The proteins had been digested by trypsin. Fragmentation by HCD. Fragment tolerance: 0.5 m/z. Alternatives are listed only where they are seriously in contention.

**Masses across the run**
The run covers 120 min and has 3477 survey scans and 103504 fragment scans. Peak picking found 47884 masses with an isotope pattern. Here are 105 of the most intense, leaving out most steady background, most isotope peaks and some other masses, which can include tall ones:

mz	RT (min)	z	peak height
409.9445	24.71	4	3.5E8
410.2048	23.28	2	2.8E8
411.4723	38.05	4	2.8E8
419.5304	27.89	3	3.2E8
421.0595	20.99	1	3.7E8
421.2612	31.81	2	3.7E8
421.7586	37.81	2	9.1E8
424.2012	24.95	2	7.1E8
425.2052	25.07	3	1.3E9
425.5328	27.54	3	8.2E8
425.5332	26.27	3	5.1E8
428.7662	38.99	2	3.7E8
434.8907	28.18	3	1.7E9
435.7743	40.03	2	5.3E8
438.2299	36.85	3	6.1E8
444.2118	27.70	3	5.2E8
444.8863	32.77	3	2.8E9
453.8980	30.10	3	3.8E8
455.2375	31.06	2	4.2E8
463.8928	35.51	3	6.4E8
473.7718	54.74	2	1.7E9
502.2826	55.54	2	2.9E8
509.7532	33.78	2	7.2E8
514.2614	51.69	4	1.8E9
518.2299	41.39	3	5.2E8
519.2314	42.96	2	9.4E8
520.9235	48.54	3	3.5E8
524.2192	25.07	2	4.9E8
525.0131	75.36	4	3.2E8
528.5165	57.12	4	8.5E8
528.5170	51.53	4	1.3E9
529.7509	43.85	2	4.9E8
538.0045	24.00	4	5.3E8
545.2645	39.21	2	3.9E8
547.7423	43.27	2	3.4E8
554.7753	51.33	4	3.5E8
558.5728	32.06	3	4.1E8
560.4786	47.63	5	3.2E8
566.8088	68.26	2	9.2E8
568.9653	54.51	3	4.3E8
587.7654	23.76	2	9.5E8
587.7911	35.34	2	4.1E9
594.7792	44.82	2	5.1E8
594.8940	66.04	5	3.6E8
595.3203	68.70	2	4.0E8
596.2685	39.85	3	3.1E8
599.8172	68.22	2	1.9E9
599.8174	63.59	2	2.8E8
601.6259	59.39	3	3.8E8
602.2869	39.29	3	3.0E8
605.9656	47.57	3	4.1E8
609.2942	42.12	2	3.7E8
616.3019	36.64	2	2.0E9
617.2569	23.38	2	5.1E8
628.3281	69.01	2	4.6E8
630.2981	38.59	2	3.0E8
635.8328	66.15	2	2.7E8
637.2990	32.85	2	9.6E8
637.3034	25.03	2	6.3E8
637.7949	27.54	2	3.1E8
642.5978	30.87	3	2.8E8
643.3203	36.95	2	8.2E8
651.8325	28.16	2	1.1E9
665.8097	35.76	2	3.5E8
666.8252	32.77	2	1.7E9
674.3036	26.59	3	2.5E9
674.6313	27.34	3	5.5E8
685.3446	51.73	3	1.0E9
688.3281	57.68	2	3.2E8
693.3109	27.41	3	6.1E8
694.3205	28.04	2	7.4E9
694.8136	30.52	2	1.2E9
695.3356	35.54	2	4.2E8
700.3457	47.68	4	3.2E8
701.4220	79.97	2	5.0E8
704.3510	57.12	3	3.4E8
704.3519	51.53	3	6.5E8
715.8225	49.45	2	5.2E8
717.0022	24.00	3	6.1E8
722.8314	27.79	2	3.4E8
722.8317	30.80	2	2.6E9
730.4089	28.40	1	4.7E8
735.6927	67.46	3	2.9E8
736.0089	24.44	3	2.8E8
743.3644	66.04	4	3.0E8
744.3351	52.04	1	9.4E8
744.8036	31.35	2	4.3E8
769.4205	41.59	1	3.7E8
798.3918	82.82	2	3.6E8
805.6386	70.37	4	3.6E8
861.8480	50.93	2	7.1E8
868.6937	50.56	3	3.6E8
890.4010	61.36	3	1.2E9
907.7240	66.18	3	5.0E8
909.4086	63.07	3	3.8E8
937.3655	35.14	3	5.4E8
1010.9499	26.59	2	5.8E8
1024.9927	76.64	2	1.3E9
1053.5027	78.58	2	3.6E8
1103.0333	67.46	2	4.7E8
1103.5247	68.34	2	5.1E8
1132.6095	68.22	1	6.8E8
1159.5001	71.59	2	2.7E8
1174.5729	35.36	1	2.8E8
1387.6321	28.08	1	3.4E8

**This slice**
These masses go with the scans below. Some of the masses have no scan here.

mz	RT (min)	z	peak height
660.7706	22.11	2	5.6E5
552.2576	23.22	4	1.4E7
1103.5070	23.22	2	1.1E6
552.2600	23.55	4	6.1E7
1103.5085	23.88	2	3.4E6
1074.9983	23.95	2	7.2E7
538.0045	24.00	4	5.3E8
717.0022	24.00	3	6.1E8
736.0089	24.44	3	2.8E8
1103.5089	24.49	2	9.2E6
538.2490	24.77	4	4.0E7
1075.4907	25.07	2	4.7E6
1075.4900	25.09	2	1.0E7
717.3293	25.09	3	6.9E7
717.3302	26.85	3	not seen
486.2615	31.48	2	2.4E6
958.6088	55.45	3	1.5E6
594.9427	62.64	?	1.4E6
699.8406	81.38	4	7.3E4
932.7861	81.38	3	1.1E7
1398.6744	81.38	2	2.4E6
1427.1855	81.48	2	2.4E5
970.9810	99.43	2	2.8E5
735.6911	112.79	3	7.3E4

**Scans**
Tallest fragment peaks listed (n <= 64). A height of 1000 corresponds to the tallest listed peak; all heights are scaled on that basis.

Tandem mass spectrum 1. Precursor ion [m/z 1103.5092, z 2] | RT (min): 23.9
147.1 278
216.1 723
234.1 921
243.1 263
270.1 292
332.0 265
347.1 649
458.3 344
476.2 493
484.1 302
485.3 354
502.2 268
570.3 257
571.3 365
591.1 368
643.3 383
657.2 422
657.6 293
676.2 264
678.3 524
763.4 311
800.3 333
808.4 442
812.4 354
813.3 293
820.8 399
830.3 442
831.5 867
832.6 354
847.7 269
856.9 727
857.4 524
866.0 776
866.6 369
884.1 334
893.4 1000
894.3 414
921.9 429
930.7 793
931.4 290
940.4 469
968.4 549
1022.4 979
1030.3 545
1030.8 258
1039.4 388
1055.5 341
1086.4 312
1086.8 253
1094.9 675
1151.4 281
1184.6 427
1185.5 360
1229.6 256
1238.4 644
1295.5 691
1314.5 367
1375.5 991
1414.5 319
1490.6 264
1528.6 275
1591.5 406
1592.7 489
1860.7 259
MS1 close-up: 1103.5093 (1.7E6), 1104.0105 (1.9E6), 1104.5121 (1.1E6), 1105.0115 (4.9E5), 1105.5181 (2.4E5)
Best candidate: no confident match

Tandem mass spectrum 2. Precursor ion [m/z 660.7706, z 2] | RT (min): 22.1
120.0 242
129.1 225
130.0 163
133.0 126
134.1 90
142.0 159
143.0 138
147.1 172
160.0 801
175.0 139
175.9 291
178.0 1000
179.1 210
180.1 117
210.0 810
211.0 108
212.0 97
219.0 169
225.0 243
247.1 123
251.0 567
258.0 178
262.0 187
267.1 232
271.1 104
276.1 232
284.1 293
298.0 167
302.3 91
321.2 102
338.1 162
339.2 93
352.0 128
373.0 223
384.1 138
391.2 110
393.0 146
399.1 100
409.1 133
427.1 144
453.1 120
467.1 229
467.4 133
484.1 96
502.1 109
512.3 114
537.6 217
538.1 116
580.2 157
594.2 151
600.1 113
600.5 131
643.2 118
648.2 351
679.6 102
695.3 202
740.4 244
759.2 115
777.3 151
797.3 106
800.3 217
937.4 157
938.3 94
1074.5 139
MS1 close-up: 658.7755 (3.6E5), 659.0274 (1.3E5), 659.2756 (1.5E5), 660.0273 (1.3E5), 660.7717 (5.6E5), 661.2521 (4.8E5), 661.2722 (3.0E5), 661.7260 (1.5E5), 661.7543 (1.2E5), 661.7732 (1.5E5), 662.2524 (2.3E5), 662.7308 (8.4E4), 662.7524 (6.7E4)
Best candidate: FVHC[Carbamidomethyl]EPC[Carbamidomethyl]DEK
Conf.: very strong, 99%
Other contenders: none
Marked peaks: [(129.1, "y1-H2O"), (147.1, "y1"), (219.0, "a2"), (247.1, "b2"), (276.1, "y2"), (384.1, "b3"), (391.2, "y3"), (648.2, "y5"), (759.2, "y6-H2O"), (777.3, "y6"), (937.4, "y7"), (938.3, "y7 13C"), (1074.5, "y8")]

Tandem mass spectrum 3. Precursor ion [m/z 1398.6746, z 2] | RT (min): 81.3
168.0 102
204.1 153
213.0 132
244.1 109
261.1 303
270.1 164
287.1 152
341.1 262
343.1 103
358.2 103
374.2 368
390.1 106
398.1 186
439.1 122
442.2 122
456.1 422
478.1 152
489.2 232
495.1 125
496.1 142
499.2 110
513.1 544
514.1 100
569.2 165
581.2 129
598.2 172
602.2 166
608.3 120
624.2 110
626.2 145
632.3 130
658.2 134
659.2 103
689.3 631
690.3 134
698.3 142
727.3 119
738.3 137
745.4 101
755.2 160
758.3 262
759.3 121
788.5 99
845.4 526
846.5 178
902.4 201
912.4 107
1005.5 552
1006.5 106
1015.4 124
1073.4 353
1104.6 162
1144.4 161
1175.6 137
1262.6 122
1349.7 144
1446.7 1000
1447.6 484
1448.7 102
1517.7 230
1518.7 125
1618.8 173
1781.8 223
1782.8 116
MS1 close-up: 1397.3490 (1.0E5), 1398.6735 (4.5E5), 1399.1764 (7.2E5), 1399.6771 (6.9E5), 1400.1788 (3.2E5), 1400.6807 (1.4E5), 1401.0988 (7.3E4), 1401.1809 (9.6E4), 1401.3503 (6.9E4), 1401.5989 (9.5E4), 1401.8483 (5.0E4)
Best candidate: GPDQDIEFIYTAPSSAVC[Carbamidomethyl]GVSLDIGGK
Conf.: very strong, 99%
Other contenders: none
Marked peaks: [(204.1, "y2"), (244.1, "y3-NH3"), (261.1, "y3"), (270.1, "b3"), (374.2, "y4"), (398.1, "b4"), (489.2, "y5"), (495.1, "b5-H2O"), (496.1, "b5-NH3"), (513.1, "b5"), (514.1, "b5 13C"), (598.2, "a6"), (602.2, "y6"), (608.3, "b6-H2O"), (626.2, "b6"), (632.3, "y13 2+"), (689.3, "y7"), (690.3, "y7 13C"), (727.3, "a7"), (738.3, "b7-NH3"), (755.2, "b7"), (788.5, "y8"), (845.4, "y9"), (846.5, "y9 13C"), (902.4, "b8"), (1005.5, "y10"), (1006.5, "y10 13C"), (1015.4, "b9"), (1104.6, "y11"), (1175.6, "y12"), (1262.6, "y13 or b11-NH3"), (1349.7, "y14"), (1446.7, "y15"), (1517.7, "y16"), (1518.7, "y16 13C"), (1618.8, "y17"), (1781.8, "y18"), (1782.8, "y18 13C")]

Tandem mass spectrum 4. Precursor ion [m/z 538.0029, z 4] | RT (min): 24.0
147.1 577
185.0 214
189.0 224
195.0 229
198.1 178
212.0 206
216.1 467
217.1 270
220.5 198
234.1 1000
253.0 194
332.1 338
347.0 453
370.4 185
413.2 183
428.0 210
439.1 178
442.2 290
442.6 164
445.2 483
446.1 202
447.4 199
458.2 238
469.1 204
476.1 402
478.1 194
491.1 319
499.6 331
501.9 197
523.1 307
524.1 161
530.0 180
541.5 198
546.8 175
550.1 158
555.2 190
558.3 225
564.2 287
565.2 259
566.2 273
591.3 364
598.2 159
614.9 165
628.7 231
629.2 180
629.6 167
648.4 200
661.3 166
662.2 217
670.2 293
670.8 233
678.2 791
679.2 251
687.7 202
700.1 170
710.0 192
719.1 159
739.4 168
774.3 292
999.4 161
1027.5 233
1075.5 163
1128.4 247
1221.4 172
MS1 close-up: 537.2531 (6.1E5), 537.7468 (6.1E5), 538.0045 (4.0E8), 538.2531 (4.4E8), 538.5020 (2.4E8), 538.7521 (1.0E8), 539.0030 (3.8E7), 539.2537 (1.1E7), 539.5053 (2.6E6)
Best candidate: KTSQLTDHSEETNSDELSK
Conf.: very strong, 99%
Other contenders: none
Marked peaks: [(147.1, "y1"), (212.0, "b2-H2O"), (216.1, "y2-H2O"), (234.1, "y2"), (347.0, "y3"), (445.2, "b4"), (458.2, "y4-H2O"), (476.1, "y4"), (499.6, "b9 2+"), (555.2, "b10-H2O 2+"), (558.3, "b5"), (564.2, "b10 2+"), (591.3, "y5"), (628.7, "b11 2+"), (661.3, "y6-NH3"), (670.2, "b12-H2O 2+"), (678.2, "y6"), (774.3, "b7")]

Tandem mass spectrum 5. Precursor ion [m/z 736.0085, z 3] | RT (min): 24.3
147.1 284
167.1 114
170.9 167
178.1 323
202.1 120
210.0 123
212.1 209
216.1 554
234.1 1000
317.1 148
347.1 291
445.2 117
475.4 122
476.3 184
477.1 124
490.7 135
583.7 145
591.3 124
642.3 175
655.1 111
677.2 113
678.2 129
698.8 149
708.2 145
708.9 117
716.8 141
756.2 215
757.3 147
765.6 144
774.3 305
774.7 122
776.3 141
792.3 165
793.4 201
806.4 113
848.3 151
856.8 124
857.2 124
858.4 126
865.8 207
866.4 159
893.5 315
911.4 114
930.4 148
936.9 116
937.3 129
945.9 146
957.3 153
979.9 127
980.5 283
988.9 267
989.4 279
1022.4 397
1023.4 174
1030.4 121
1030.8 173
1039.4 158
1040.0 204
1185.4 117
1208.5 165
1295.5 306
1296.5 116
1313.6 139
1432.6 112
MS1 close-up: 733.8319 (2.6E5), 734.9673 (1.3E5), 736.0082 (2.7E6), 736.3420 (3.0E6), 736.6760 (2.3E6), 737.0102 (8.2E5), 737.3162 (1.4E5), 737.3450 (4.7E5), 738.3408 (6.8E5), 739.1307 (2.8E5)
Best candidate: KTSQLTDHSE[Carbamidomethyl]ETNSDELSK
Conf.: weak, 50%
Other contenders: KTSQLTDHSEE[Carbamidomethyl]TNSDELSK [very weak, 25%]
The fragments leave the site open.
Marked peaks for the first candidate: [(147.1, "y1"), (202.1, "a2"), (212.1, "b2-H2O"), (216.1, "y2-H2O"), (234.1, "y2"), (317.1, "b3"), (347.1, "y3"), (445.2, "b4"), (476.3, "y4"), (490.7, "b9-H2O 2+"), (583.7, "b10-H2O 2+"), (591.3, "y5"), (642.3, "b6-NH3"), (678.2, "y6"), (698.8, "b12-H2O 2+"), (716.8, "y12 2+"), (774.3, "b7 or y13 2+"), (792.3, "y7"), (856.8, "b15-H2O 2+"), (865.8, "b15 2+"), (893.5, "y8"), (911.4, "b8"), (930.4, "b16 2+"), (979.9, "y17-H2O 2+"), (989.4, "y17 2+"), (1022.4, "y9"), (1023.4, "y9 13C"), (1030.4, "b18 2+ or y18-H2O 2+"), (1039.4, "y18 2+"), (1208.5, "y10"), (1295.5, "y11"), (1296.5, "y11 13C"), (1313.6, "b11"), (1432.6, "y12")]

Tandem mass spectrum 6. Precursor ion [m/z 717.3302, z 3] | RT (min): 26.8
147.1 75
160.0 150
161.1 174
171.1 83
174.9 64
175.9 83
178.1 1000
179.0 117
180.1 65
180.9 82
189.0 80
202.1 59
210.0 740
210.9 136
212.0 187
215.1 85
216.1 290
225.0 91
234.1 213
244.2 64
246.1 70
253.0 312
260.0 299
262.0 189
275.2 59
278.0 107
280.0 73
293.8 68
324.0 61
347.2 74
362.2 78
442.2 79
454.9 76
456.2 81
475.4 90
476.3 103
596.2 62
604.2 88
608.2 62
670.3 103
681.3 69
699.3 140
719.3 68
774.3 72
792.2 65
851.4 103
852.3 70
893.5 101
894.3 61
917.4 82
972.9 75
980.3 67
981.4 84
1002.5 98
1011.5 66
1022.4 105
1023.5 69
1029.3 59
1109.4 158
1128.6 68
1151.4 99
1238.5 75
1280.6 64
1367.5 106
Relative to scan 4, the neutral mass is about 0.99 Da heavier. The peaks in common include scan 4's y1, y2, y3 and y4.
Best candidate: KTSQ[Deamidated]LTDHSEETNSDELSK
Conf.: moderate, 65%
Other contenders: KTSQLTDHSEETN[Deamidated]SDELSK [very weak, 20%]
The fragments leave the site open.
Marked peaks for the first candidate: [(147.1, "y1"), (202.1, "a2"), (212.0, "b2-H2O"), (216.1, "y2-H2O"), (234.1, "y2"), (347.2, "y3"), (476.3, "y4"), (774.3, "y7-H2O"), (893.5, "y8"), (917.4, "y16 2+"), (981.4, "b9-H2O"), (1002.5, "b18 2+ or y18-H2O 2+"), (1011.5, "y18 2+"), (1022.4, "y9"), (1023.5, "y9 13C"), (1128.6, "b10"), (1151.4, "y10"), (1238.5, "y11")]

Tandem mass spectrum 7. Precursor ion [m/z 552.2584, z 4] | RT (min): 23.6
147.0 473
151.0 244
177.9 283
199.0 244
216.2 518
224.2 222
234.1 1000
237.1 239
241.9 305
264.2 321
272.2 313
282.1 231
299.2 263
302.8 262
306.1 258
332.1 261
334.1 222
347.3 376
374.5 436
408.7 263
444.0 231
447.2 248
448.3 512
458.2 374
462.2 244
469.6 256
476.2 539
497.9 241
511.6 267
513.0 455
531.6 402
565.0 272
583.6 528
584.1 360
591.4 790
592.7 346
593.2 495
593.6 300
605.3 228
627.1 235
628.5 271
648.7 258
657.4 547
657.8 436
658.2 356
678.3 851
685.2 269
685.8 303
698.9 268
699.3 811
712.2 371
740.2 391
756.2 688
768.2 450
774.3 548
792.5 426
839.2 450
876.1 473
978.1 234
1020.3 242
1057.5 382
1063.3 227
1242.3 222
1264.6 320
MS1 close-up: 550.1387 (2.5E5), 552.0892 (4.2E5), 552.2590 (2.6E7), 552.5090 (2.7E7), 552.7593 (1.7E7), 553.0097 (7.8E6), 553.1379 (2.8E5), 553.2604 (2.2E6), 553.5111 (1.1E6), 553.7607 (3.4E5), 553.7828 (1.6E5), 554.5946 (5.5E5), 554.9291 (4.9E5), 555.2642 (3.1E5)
Best candidate: unknown

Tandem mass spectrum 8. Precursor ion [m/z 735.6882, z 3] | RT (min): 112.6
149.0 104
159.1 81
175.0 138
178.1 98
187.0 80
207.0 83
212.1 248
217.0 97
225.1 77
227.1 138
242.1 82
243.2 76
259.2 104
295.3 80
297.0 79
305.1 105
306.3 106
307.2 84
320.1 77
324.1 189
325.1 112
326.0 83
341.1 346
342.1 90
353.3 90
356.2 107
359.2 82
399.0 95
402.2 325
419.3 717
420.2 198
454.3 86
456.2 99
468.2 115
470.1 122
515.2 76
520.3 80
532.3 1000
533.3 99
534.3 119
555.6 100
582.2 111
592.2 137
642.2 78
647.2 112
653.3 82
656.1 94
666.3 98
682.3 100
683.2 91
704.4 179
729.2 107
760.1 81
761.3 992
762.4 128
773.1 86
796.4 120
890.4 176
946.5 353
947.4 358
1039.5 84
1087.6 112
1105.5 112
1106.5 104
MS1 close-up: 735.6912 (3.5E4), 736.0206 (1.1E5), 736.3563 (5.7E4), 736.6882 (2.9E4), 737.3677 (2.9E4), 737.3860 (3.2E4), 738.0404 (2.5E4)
Best candidate: NPELQVDFGTGTGQGGDIPFR
Conf.: strong, 85%
Other contenders: none
Marked peaks: [(175.0, "y1"), (212.1, "b2"), (305.1, "y2-NH3"), (324.1, "b3-NH3 or y5 2+"), (341.1, "b3"), (402.2, "y3-NH3"), (419.3, "y3"), (420.2, "y3 13C"), (454.3, "b4"), (532.3, "y4"), (533.3, "y4 13C"), (582.2, "b5"), (647.2, "y5"), (704.4, "y6"), (761.3, "y7"), (762.4, "y7 13C"), (796.4, "b7"), (946.5, "y9")]

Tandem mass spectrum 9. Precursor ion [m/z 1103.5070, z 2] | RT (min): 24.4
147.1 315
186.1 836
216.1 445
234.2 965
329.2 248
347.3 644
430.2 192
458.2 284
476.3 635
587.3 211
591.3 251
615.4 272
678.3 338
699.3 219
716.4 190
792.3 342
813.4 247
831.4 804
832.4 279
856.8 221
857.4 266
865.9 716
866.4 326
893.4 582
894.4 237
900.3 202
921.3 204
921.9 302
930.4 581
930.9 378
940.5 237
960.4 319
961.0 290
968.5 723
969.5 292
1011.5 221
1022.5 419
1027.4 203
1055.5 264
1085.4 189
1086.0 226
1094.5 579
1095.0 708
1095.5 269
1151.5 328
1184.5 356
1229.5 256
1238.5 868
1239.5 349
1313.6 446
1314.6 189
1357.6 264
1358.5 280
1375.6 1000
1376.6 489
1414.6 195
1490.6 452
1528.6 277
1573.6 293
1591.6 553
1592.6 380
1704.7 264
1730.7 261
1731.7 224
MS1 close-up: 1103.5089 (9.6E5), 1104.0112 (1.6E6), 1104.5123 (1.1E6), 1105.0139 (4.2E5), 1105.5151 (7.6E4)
Against scan 4, this peptide measures about 57.02 Da heavier. Shared peaks include scan 4's y1, y2, y3, y4, y5 and y6. Shifted by that mass: scan 4's b5 to 615.4, b7 to 831.4.
Best candidate: [Carbamidomethyl]-KTSQLTDHSEETNSDELSK
Conf.: moderate, 80%
Other contenders: K[Carbamidomethyl]TSQLTDHSEETNSDELSK [very weak, 10%]
The fragments leave the site open.
Marked peaks for the first candidate: [(147.1, "y1"), (186.1, "b1"), (216.1, "y2-H2O"), (234.2, "y2"), (329.2, "y3-H2O"), (347.3, "y3"), (458.2, "y4-H2O"), (476.3, "y4"), (587.3, "a5"), (591.3, "y5"), (615.4, "b5"), (678.3, "y6"), (699.3, "b6-NH3"), (716.4, "b6"), (792.3, "y7"), (813.4, "b7-H2O"), (831.4, "b7"), (832.4, "b7 13C"), (865.9, "b15 2+"), (893.4, "y8"), (894.4, "y8 13C"), (930.4, "b16 2+"), (940.5, "a8"), (960.4, "y17 2+"), (968.5, "b8"), (969.5, "b8 13C"), (1022.5, "y9"), (1055.5, "b9"), (1094.5, "prec-H2O 2+"), (1151.5, "y10"), (1184.5, "b10"), (1238.5, "y11"), (1239.5, "y11 13C"), (1313.6, "b11"), (1314.6, "b11 13C"), (1357.6, "y12-H2O"), (1358.5, "y12-NH3"), (1375.6, "y12"), (1376.6, "y12 13C"), (1414.6, "b12"), (1490.6, "y13"), (1528.6, "b13"), (1573.6, "y14-H2O"), (1591.6, "y14"), (1592.6, "y14 13C"), (1704.7, "y15"), (1730.7, "b15"), (1731.7, "b15 13C")]

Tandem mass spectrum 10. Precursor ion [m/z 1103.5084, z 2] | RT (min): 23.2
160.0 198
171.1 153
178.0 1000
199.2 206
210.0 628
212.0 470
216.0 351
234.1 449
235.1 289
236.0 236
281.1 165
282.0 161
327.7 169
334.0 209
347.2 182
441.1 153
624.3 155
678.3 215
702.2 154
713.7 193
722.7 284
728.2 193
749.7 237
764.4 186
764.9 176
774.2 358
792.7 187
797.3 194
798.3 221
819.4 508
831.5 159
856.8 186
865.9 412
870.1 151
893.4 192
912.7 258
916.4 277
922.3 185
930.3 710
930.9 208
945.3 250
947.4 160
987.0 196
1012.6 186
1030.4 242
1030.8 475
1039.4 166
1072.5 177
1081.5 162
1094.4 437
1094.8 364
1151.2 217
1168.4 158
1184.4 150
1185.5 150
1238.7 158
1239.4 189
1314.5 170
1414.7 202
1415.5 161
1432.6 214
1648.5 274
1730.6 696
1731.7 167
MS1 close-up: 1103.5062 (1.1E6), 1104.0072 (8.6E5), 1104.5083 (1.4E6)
Relative to scan 4, the neutral mass is about 57.02 Da heavier. The peaks in common include that scan's b7, y2, y3 and y6.
Best candidate: KTSQLTDH[Carbamidomethyl]SEETNSDELSK
Conf.: moderate, 70%
Other contenders: none
Marked peaks: [(212.0, "b2-H2O"), (216.0, "y2-H2O"), (234.1, "y2"), (347.2, "y3"), (678.3, "y6"), (764.9, "b13 2+"), (774.2, "b7"), (865.9, "b15 2+"), (893.4, "y8"), (930.3, "b16 2+"), (945.3, "y16 2+"), (987.0, "b17 2+"), (1030.4, "b18 2+ or y18-H2O 2+"), (1039.4, "y18 2+"), (1094.4, "prec-H2O 2+"), (1151.2, "y10"), (1184.4, "b10"), (1238.7, "y11"), (1414.7, "b12"), (1415.5, "y12-NH3"), (1432.6, "y12"), (1648.5, "y14"), (1730.6, "b15"), (1731.7, "b15 13C")]

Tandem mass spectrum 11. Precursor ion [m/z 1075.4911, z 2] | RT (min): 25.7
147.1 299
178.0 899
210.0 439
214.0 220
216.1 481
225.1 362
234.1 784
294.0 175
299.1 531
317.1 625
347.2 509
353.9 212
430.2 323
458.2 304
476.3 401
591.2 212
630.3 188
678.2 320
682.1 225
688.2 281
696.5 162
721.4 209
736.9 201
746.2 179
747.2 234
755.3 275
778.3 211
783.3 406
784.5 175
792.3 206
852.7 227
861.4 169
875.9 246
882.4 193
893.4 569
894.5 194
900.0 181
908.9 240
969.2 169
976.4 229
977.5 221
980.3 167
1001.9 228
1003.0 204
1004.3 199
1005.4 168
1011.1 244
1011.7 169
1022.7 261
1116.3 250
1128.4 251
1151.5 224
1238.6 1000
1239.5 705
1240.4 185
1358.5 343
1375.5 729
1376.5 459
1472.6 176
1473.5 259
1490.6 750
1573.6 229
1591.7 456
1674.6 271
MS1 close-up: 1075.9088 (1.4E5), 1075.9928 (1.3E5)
Against scan 4, this peptide measures about 0.99 Da heavier. Recurring here: that scan's y1, y2, y3, y4, y5 and y6.
Best candidate: KTSQ[Deamidated]LTDHSEETNSDELSK
Conf.: strong, 95%
Other contenders: none
Marked peaks: [(147.1, "y1"), (216.1, "y2-H2O"), (234.1, "y2"), (299.1, "b3-H2O"), (317.1, "b3"), (347.2, "y3"), (458.2, "y4-H2O"), (476.3, "y4"), (591.2, "y5"), (678.2, "y6"), (688.2, "y12 2+"), (736.9, "b13 2+ or y13-H2O 2+"), (746.2, "y13 2+"), (792.3, "y7"), (893.4, "y8"), (894.5, "y8 13C"), (1011.7, "y18 2+"), (1128.4, "b10"), (1151.5, "y10"), (1238.6, "y11"), (1239.5, "y11 13C"), (1358.5, "b12"), (1375.5, "y12"), (1376.5, "y12 13C"), (1472.6, "b13"), (1473.5, "y13-NH3"), (1490.6, "y13"), (1573.6, "y14-H2O"), (1591.7, "y14"), (1674.6, "b15")]

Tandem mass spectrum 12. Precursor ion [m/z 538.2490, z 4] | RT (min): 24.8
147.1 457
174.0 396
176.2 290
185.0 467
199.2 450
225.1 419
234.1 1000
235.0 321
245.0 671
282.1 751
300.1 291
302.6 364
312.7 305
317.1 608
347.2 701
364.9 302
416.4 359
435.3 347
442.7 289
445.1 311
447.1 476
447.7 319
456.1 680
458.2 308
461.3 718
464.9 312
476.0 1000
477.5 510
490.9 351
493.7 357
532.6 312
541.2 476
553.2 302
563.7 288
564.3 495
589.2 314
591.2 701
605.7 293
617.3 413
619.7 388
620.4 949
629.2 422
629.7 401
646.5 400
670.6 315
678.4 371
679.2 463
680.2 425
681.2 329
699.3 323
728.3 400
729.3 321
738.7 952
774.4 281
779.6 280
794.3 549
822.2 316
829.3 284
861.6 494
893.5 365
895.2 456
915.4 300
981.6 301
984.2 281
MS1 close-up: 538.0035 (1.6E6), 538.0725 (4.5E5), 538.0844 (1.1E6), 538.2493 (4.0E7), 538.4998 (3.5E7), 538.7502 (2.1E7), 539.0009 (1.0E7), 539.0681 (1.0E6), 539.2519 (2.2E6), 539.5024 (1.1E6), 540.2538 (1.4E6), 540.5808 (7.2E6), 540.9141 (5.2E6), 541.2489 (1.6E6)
The same neutral mass as scan 11, at another charge. A modification may sit on another residue here, which would move the fragments between the two sites. Shared peaks include that scan's b3, y1, y2, y3, y4 and y5.
Best candidate: KTSQLTDHSEETN[Deamidated]SDELSK
Conf.: strong, 95%
Other contenders: none
Marked peaks: [(147.1, "y1"), (234.1, "y2"), (300.1, "b3-NH3"), (317.1, "b3"), (347.2, "y3"), (445.1, "b4"), (456.1, "b8 2+"), (476.0, "y4"), (564.3, "b10 2+"), (591.2, "y5"), (620.4, "y11 2+"), (629.2, "b11 2+"), (679.2, "b12 2+"), (774.4, "b7"), (829.3, "b15-NH3 2+ or b15-H2O 2+")]

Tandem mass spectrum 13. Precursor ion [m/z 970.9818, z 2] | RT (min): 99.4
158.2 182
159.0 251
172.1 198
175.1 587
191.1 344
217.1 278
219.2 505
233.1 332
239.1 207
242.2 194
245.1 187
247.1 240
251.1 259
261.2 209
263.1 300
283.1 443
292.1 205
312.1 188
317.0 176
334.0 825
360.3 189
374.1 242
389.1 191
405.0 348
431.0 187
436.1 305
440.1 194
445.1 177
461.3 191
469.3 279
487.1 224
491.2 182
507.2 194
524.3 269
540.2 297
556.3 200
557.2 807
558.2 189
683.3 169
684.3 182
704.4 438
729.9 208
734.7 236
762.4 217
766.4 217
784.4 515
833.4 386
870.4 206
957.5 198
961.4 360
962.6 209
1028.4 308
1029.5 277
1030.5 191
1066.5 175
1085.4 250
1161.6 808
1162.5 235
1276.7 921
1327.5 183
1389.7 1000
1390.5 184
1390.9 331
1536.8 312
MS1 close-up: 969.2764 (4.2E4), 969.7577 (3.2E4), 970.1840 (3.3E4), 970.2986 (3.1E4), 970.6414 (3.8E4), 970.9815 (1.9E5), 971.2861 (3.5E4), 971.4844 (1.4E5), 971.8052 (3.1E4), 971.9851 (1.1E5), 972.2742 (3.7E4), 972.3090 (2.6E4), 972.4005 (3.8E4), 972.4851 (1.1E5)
Best candidate: AFDAFLDSLQEFPWVR
Conf.: very strong, 99%
Other contenders: none
Marked peaks: [(159.0, "W immonium"), (175.1, "y1"), (191.1, "a2"), (219.2, "b2"), (334.0, "b3"), (405.0, "b4"), (524.3, "a5"), (540.2, "y4-NH3"), (557.2, "y4"), (558.2, "y4 13C"), (704.4, "y5"), (762.4, "b7-H2O"), (833.4, "y6"), (961.4, "y7"), (962.6, "y7 13C"), (1161.6, "y9"), (1162.5, "y9 13C"), (1276.7, "y10"), (1389.7, "y11"), (1390.5, "y11 13C"), (1536.8, "y12")]

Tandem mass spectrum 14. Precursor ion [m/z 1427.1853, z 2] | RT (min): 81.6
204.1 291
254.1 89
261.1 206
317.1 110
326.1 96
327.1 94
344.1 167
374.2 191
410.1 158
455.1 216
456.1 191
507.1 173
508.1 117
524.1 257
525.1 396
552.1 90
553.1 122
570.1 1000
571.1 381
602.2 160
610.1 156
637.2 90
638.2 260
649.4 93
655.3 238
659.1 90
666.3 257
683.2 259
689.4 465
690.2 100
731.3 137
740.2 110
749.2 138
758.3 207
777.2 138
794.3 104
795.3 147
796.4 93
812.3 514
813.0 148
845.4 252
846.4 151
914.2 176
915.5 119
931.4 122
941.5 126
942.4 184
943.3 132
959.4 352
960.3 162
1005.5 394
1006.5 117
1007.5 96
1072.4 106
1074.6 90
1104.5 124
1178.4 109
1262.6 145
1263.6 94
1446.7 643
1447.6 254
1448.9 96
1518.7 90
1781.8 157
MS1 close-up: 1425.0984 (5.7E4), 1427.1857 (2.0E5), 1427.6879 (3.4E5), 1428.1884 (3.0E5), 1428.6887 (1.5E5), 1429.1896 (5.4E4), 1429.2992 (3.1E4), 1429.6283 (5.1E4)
Compared with scan 3, this peptide measures about 57.02 Da heavier. Shared peaks include that scan's y4, y6, y7, y9, y10, y11, y15 and y18. Shifted by that mass: scan 3's b3 to 327.1, b4 to 455.1, b5 to 570.1, b6 to 683.2, b7 to 812.3.
Best candidate: [Carbamidomethyl]-GPDQDIEFIYTAPSSAVC[Carbamidomethyl]GVSLDIGGK
Conf.: moderate, 65%
Other contenders: none
Marked peaks: [(204.1, "y2"), (261.1, "y3"), (327.1, "b3"), (374.2, "y4"), (455.1, "b4"), (552.1, "b5-H2O"), (553.1, "b5-NH3"), (570.1, "b5"), (571.1, "b5 13C"), (602.2, "y6"), (655.3, "a6"), (666.3, "b6-NH3 or y14-H2O 2+"), (683.2, "b6"), (689.4, "y7"), (794.3, "b7-H2O"), (795.3, "b7-NH3"), (796.4, "b7-NH3 13C"), (812.3, "b7"), (845.4, "y9"), (846.4, "y9 13C"), (931.4, "a8"), (941.5, "b8-H2O"), (942.4, "b8-NH3"), (943.3, "b8-NH3 13C"), (959.4, "b8"), (960.3, "b8 13C"), (1005.5, "y10"), (1006.5, "y10 13C"), (1072.4, "b9"), (1104.5, "y11"), (1262.6, "y13"), (1263.6, "y13 13C"), (1446.7, "y15"), (1447.6, "y15 13C"), (1781.8, "y18")]

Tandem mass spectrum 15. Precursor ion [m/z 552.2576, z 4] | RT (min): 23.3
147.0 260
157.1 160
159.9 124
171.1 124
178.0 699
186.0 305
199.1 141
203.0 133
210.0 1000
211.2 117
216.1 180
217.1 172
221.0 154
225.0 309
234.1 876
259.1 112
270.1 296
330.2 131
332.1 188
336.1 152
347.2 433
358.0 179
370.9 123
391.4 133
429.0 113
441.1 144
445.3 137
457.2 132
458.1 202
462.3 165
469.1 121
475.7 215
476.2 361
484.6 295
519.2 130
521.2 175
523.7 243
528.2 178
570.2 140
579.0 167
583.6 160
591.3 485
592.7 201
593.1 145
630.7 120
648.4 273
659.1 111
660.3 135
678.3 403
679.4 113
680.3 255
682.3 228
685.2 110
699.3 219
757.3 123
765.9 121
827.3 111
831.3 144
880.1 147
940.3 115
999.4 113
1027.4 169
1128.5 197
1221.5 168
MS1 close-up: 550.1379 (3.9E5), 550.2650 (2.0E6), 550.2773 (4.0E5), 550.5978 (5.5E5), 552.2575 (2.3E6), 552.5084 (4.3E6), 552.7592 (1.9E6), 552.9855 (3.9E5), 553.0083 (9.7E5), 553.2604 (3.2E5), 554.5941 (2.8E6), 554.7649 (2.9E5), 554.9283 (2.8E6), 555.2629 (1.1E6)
Relative to scan 4, this peptide measures about 57.02 Da heavier. Shared peaks include that scan's y1, y2, y3, y4, y5 and y6. Shifted by that mass, divided by the ion's charge: scan 4's b7 to 831.3, b9 2+ to 528.2, b10 2+ to 592.7.
Best candidate: [Carbamidomethyl]-KTSQLTDHSEETNSDELSK
Conf.: weak, 60%
Other contenders: KTSQLTDH[Carbamidomethyl]SEETNSDELSK [very weak, 5%]; K[Carbamidomethyl]TSQLTDHSEETNSDELSK [very weak, 5%]
The fragments leave the site open.
Marked peaks for the first candidate: [(147.0, "y1"), (186.0, "b1"), (216.1, "y2-H2O"), (234.1, "y2"), (259.1, "a2"), (270.1, "b2-NH3"), (330.2, "y3-NH3"), (347.2, "y3"), (476.2, "y4"), (484.6, "b8 2+"), (519.2, "b9-H2O 2+"), (528.2, "b9 2+"), (591.3, "y5"), (592.7, "b10 2+"), (648.4, "b11-H2O 2+"), (660.3, "y6-H2O"), (678.3, "y6"), (679.4, "y6 13C"), (831.3, "b7"), (1221.5, "y11-NH3")]

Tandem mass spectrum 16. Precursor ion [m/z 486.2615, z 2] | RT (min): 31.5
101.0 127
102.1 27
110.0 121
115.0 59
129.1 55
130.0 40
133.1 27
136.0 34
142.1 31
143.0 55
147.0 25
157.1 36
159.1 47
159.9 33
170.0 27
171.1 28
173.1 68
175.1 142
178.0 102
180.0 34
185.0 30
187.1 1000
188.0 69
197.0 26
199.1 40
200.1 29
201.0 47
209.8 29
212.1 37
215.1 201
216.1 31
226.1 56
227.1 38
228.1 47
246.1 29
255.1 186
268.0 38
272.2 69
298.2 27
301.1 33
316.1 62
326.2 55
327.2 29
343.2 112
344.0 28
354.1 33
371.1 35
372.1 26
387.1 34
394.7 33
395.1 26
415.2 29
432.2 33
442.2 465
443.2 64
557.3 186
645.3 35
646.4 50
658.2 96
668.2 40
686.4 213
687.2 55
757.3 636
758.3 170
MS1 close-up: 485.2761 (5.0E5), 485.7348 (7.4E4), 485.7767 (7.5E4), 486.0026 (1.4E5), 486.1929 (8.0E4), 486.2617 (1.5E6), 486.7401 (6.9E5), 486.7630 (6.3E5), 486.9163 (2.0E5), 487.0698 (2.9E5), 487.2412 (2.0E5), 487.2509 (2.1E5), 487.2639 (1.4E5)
Best candidate: TLAEDVAPR
Conf.: very strong, 99%
Other contenders: none
Marked peaks: [(157.1, "y1-H2O"), (175.1, "y1"), (187.1, "a2"), (197.0, "b2-H2O"), (215.1, "b2"), (255.1, "y2-NH3"), (272.2, "y2"), (326.2, "y3-NH3"), (343.2, "y3"), (415.2, "b4"), (442.2, "y4"), (443.2, "y4 13C"), (557.3, "y5"), (686.4, "y6"), (687.2, "y6 13C"), (757.3, "y7"), (758.3, "y7 13C")]

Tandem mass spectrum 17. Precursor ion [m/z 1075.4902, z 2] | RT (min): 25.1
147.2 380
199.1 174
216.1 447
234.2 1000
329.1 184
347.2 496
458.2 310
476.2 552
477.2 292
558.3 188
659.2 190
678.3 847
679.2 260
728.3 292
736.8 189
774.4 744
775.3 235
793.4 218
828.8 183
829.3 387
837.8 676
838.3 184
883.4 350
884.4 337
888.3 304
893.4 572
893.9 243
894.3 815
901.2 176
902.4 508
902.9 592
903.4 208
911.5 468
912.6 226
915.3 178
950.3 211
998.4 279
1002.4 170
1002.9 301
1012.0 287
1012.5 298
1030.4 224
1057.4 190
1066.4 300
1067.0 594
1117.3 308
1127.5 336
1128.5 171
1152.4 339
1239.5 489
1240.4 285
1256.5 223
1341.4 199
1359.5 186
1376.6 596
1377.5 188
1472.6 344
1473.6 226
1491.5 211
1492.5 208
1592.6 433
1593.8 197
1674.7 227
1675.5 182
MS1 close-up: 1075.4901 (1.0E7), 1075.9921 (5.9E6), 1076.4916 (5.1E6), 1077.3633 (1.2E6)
The same neutral mass as scan 12, in a different charge state and at about the same time. Shared peaks include scan 12's b7, y1, y2, y3 and y4.
Best candidate: KTSQLTDHSEETN[Deamidated]SDELSK
Conf.: very strong, 99%
Other contenders: none
Marked peaks: [(147.2, "y1"), (216.1, "y2-H2O"), (234.2, "y2"), (329.1, "y3-H2O"), (347.2, "y3"), (458.2, "y4-H2O"), (476.2, "y4"), (558.3, "b5"), (659.2, "b6"), (678.3, "y6"), (679.2, "y6 13C"), (736.8, "b13 2+"), (774.4, "b7"), (793.4, "y7"), (893.4, "b8-H2O or b16-H2O 2+"), (894.3, "y8"), (902.4, "b16 2+"), (911.5, "b8"), (912.6, "b8 13C"), (998.4, "b9"), (1002.4, "b18 2+ or y18-H2O 2+"), (1066.4, "prec-H2O 2+"), (1127.5, "b10"), (1128.5, "b10 13C"), (1152.4, "y10"), (1239.5, "y11"), (1240.4, "y11 13C"), (1256.5, "b11"), (1359.5, "y12-NH3"), (1376.6, "y12"), (1377.5, "y12 13C"), (1472.6, "b13"), (1491.5, "y13"), (1492.5, "y13 13C"), (1592.6, "y14"), (1674.7, "b15")]

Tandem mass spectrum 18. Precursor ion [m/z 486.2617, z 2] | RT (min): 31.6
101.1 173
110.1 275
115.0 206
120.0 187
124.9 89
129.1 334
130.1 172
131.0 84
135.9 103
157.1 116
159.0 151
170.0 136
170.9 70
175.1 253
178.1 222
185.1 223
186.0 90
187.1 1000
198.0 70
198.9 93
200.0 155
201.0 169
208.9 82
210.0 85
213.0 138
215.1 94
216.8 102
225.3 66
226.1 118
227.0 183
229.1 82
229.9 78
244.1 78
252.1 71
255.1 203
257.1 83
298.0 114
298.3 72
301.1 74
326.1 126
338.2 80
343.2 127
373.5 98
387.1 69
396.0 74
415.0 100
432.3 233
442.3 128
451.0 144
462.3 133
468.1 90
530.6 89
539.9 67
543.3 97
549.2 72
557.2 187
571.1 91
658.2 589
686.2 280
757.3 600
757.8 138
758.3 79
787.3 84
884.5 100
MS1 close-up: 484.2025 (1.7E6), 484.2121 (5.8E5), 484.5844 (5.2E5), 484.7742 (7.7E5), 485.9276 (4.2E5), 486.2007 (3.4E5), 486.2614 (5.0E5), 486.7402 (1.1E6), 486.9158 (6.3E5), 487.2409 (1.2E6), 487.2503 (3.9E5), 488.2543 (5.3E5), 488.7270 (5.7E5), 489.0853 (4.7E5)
Same precursor as scan 16 and at about the same time. The peaks in common include that scan's b2, y1, y3, y4, y5, y6 and y7.
Best candidate: TLAEDVAPR
Conf.: very strong, 99%
Other contenders: none
Marked peaks: [(157.1, "y1-H2O"), (175.1, "y1"), (187.1, "a2"), (215.1, "b2"), (255.1, "y2-NH3"), (326.1, "y3-NH3"), (343.2, "y3"), (387.1, "a4"), (442.3, "y4"), (557.2, "y5"), (686.2, "y6"), (757.3, "y7")]

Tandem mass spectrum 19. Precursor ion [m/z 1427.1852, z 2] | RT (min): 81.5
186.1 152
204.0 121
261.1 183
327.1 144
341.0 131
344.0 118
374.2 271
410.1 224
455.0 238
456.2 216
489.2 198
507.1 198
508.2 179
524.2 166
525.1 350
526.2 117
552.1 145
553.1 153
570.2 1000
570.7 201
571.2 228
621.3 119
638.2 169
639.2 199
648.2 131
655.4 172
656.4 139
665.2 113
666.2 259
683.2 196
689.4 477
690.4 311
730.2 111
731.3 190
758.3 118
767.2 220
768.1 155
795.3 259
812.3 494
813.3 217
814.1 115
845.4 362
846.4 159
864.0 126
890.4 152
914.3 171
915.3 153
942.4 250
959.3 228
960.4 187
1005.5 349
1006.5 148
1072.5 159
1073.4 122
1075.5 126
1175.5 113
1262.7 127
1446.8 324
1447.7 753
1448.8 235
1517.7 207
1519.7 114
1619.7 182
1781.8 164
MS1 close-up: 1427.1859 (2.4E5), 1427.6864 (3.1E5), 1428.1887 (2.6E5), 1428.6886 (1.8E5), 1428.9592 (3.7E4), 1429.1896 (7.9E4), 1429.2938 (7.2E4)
Relative to scan 3, the neutral mass is about 57.02 Da heavier. Recurring here: scan 3's y5, y7, y9, y10, y12, y15, y16 and y18. Moved by the same mass: that scan's b3 to 327.1, b4 to 455.0, b5 to 570.2, b6 to 683.2, b7 to 812.3.
Best candidate: [Carbamidomethyl]-GPDQDIEFIYTAPSSAVC[Carbamidomethyl]GVSLDIGGK
Conf.: moderate, 70%
Other contenders: none
Marked peaks: [(186.1, "y2-H2O"), (204.0, "y2"), (261.1, "y3"), (327.1, "b3"), (374.2, "y4"), (455.0, "b4"), (489.2, "y5"), (552.1, "b5-H2O"), (553.1, "b5-NH3"), (570.2, "b5"), (655.4, "a6"), (665.2, "b6-H2O"), (666.2, "b6-NH3"), (683.2, "b6"), (689.4, "y7"), (795.3, "b7-NH3"), (812.3, "b7"), (813.3, "b7 13C"), (845.4, "y9"), (846.4, "y9 13C"), (942.4, "b8-NH3"), (959.3, "b8"), (1005.5, "y10"), (1006.5, "y10 13C"), (1072.5, "b9"), (1073.4, "b9 13C"), (1175.5, "y12"), (1262.7, "y13"), (1446.8, "y15"), (1517.7, "y16"), (1781.8, "y18")]

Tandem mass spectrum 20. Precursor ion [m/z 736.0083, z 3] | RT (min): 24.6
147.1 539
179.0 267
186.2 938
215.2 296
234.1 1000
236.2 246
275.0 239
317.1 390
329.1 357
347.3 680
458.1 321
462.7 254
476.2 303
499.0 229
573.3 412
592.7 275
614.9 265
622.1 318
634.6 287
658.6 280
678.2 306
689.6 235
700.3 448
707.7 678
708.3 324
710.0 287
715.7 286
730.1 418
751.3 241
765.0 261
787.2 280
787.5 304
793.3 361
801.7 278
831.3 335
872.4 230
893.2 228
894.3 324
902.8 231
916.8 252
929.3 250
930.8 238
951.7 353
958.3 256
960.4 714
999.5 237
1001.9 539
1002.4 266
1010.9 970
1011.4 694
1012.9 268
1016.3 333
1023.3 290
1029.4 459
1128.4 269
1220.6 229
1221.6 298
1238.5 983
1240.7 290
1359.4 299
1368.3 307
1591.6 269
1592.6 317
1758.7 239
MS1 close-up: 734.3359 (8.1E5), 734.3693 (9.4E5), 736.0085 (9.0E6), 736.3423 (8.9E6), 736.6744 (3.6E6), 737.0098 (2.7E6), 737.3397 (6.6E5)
Relative to scan 4, this peptide measures about 57.02 Da heavier. Shared peaks include scan 4's y1, y2, y3, y4 and y6. Shifted by that mass, divided by the ion's charge: that scan's b7 to 831.3, b10 2+ to 592.7.
Best candidate: [Carbamidomethyl]-KTSQLTDHSEETNSDELSK
Conf.: weak, 60%
Other contenders: K[Carbamidomethyl]TSQLTDHSEETNSDELSK [very weak, 30%]
The fragments leave the site open.
Marked peaks for the first candidate: [(147.1, "y1"), (186.2, "b1"), (234.1, "y2"), (347.3, "y3"), (476.2, "y4"), (573.3, "y5-H2O"), (592.7, "b10 2+"), (658.6, "b17 3+"), (678.2, "y6"), (707.7, "b12 2+"), (730.1, "prec-H2O 3+"), (765.0, "b13 2+"), (787.2, "y14-H2O 2+"), (831.3, "b7"), (916.8, "y16 2+"), (930.8, "b16 2+"), (960.4, "y17 2+"), (1002.4, "y18-NH3 2+ or y18-H2O 2+"), (1010.9, "y18 2+"), (1220.6, "y11-H2O"), (1238.5, "y11"), (1591.6, "y14"), (1592.6, "y14 13C")]

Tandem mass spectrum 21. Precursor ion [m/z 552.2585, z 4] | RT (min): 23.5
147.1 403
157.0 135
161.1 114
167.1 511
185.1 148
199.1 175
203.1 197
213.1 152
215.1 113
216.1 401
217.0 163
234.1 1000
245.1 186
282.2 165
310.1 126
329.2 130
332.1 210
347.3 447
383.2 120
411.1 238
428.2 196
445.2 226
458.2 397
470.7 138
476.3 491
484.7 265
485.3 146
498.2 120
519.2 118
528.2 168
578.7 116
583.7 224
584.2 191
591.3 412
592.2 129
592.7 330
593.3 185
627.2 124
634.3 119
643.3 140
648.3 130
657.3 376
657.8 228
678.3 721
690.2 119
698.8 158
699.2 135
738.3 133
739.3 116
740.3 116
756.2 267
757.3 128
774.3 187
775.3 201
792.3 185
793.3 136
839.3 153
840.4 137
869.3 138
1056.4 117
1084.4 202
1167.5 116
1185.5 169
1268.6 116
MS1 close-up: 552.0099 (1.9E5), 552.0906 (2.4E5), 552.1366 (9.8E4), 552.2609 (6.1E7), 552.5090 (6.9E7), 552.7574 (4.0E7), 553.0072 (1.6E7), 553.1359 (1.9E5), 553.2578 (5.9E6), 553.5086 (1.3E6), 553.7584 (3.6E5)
Compared with scan 4, this peptide measures about 57.02 Da heavier. The peaks in common include scan 4's b4, y1, y2, y3, y4, y5 and y6. Shifted by that mass, divided by the ion's charge: scan 4's b9 2+ to 528.2, b10 2+ to 592.7, b11 2+ to 657.3.
Best candidate: KTSQLTDH[Carbamidomethyl]SEETNSDELSK
Conf.: moderate, 65%
Other contenders: none
Marked peaks: [(147.1, "y1"), (213.1, "b2-NH3"), (234.1, "y2"), (329.2, "y3-H2O"), (347.3, "y3"), (428.2, "b4-NH3"), (445.2, "b4"), (458.2, "y4-H2O"), (476.3, "y4"), (484.7, "b8 2+"), (519.2, "b9-H2O 2+"), (528.2, "b9 2+"), (583.7, "b10-H2O 2+"), (591.3, "y5"), (592.2, "y5 13C"), (592.7, "b10 2+"), (648.3, "b11-H2O 2+"), (657.3, "b11 2+"), (678.3, "y6"), (698.8, "b12-H2O 2+"), (774.3, "b7 or y13 2+"), (775.3, "y7-NH3"), (792.3, "y7")]

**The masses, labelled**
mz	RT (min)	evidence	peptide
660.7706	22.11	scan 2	FVHC[Carbamidomethyl]EPC[Carbamidomethyl]DEK
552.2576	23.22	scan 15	[Carbamidomethyl]-KTSQLTDHSEETNSDELSK (uncertain)
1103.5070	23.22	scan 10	KTSQLTDH[Carbamidomethyl]SEETNSDELSK (uncertain)
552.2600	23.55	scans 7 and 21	KTSQLTDH[Carbamidomethyl]SEETNSDELSK (uncertain)
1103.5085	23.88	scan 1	unlabelled
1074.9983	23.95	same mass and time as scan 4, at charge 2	KTSQLTDHSEETNSDELSK
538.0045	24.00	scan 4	KTSQLTDHSEETNSDELSK
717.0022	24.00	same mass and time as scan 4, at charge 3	KTSQLTDHSEETNSDELSK
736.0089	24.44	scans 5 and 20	[Carbamidomethyl]-KTSQLTDHSEETNSDELSK (site uncertain)
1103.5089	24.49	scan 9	[Carbamidomethyl]-KTSQLTDHSEETNSDELSK (site uncertain)
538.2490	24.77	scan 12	KTSQLTDHSEETN[Deamidated]SDELSK
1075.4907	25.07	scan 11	KTSQ[Deamidated]LTDHSEETNSDELSK
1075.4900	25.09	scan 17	KTSQLTDHSEETN[Deamidated]SDELSK
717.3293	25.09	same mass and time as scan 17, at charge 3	KTSQLTDHSEETN[Deamidated]SDELSK
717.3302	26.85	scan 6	KTSQ[Deamidated]LTDHSEETNSDELSK (site uncertain)
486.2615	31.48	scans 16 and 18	TLAEDVAPR
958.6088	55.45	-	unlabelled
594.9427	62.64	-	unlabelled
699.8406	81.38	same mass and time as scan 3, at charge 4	GPDQDIEFIYTAPSSAVC[Carbamidomethyl]GVSLDIGGK
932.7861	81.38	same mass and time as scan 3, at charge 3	GPDQDIEFIYTAPSSAVC[Carbamidomethyl]GVSLDIGGK
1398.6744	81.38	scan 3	GPDQDIEFIYTAPSSAVC[Carbamidomethyl]GVSLDIGGK
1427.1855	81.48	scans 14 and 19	[Carbamidomethyl]-GPDQDIEFIYTAPSSAVC[Carbamidomethyl]GVSLDIGGK (uncertain)
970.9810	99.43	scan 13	AFDAFLDSLQEFPWVR
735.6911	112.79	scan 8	NPELQVDFGTGTGQGGDIPFR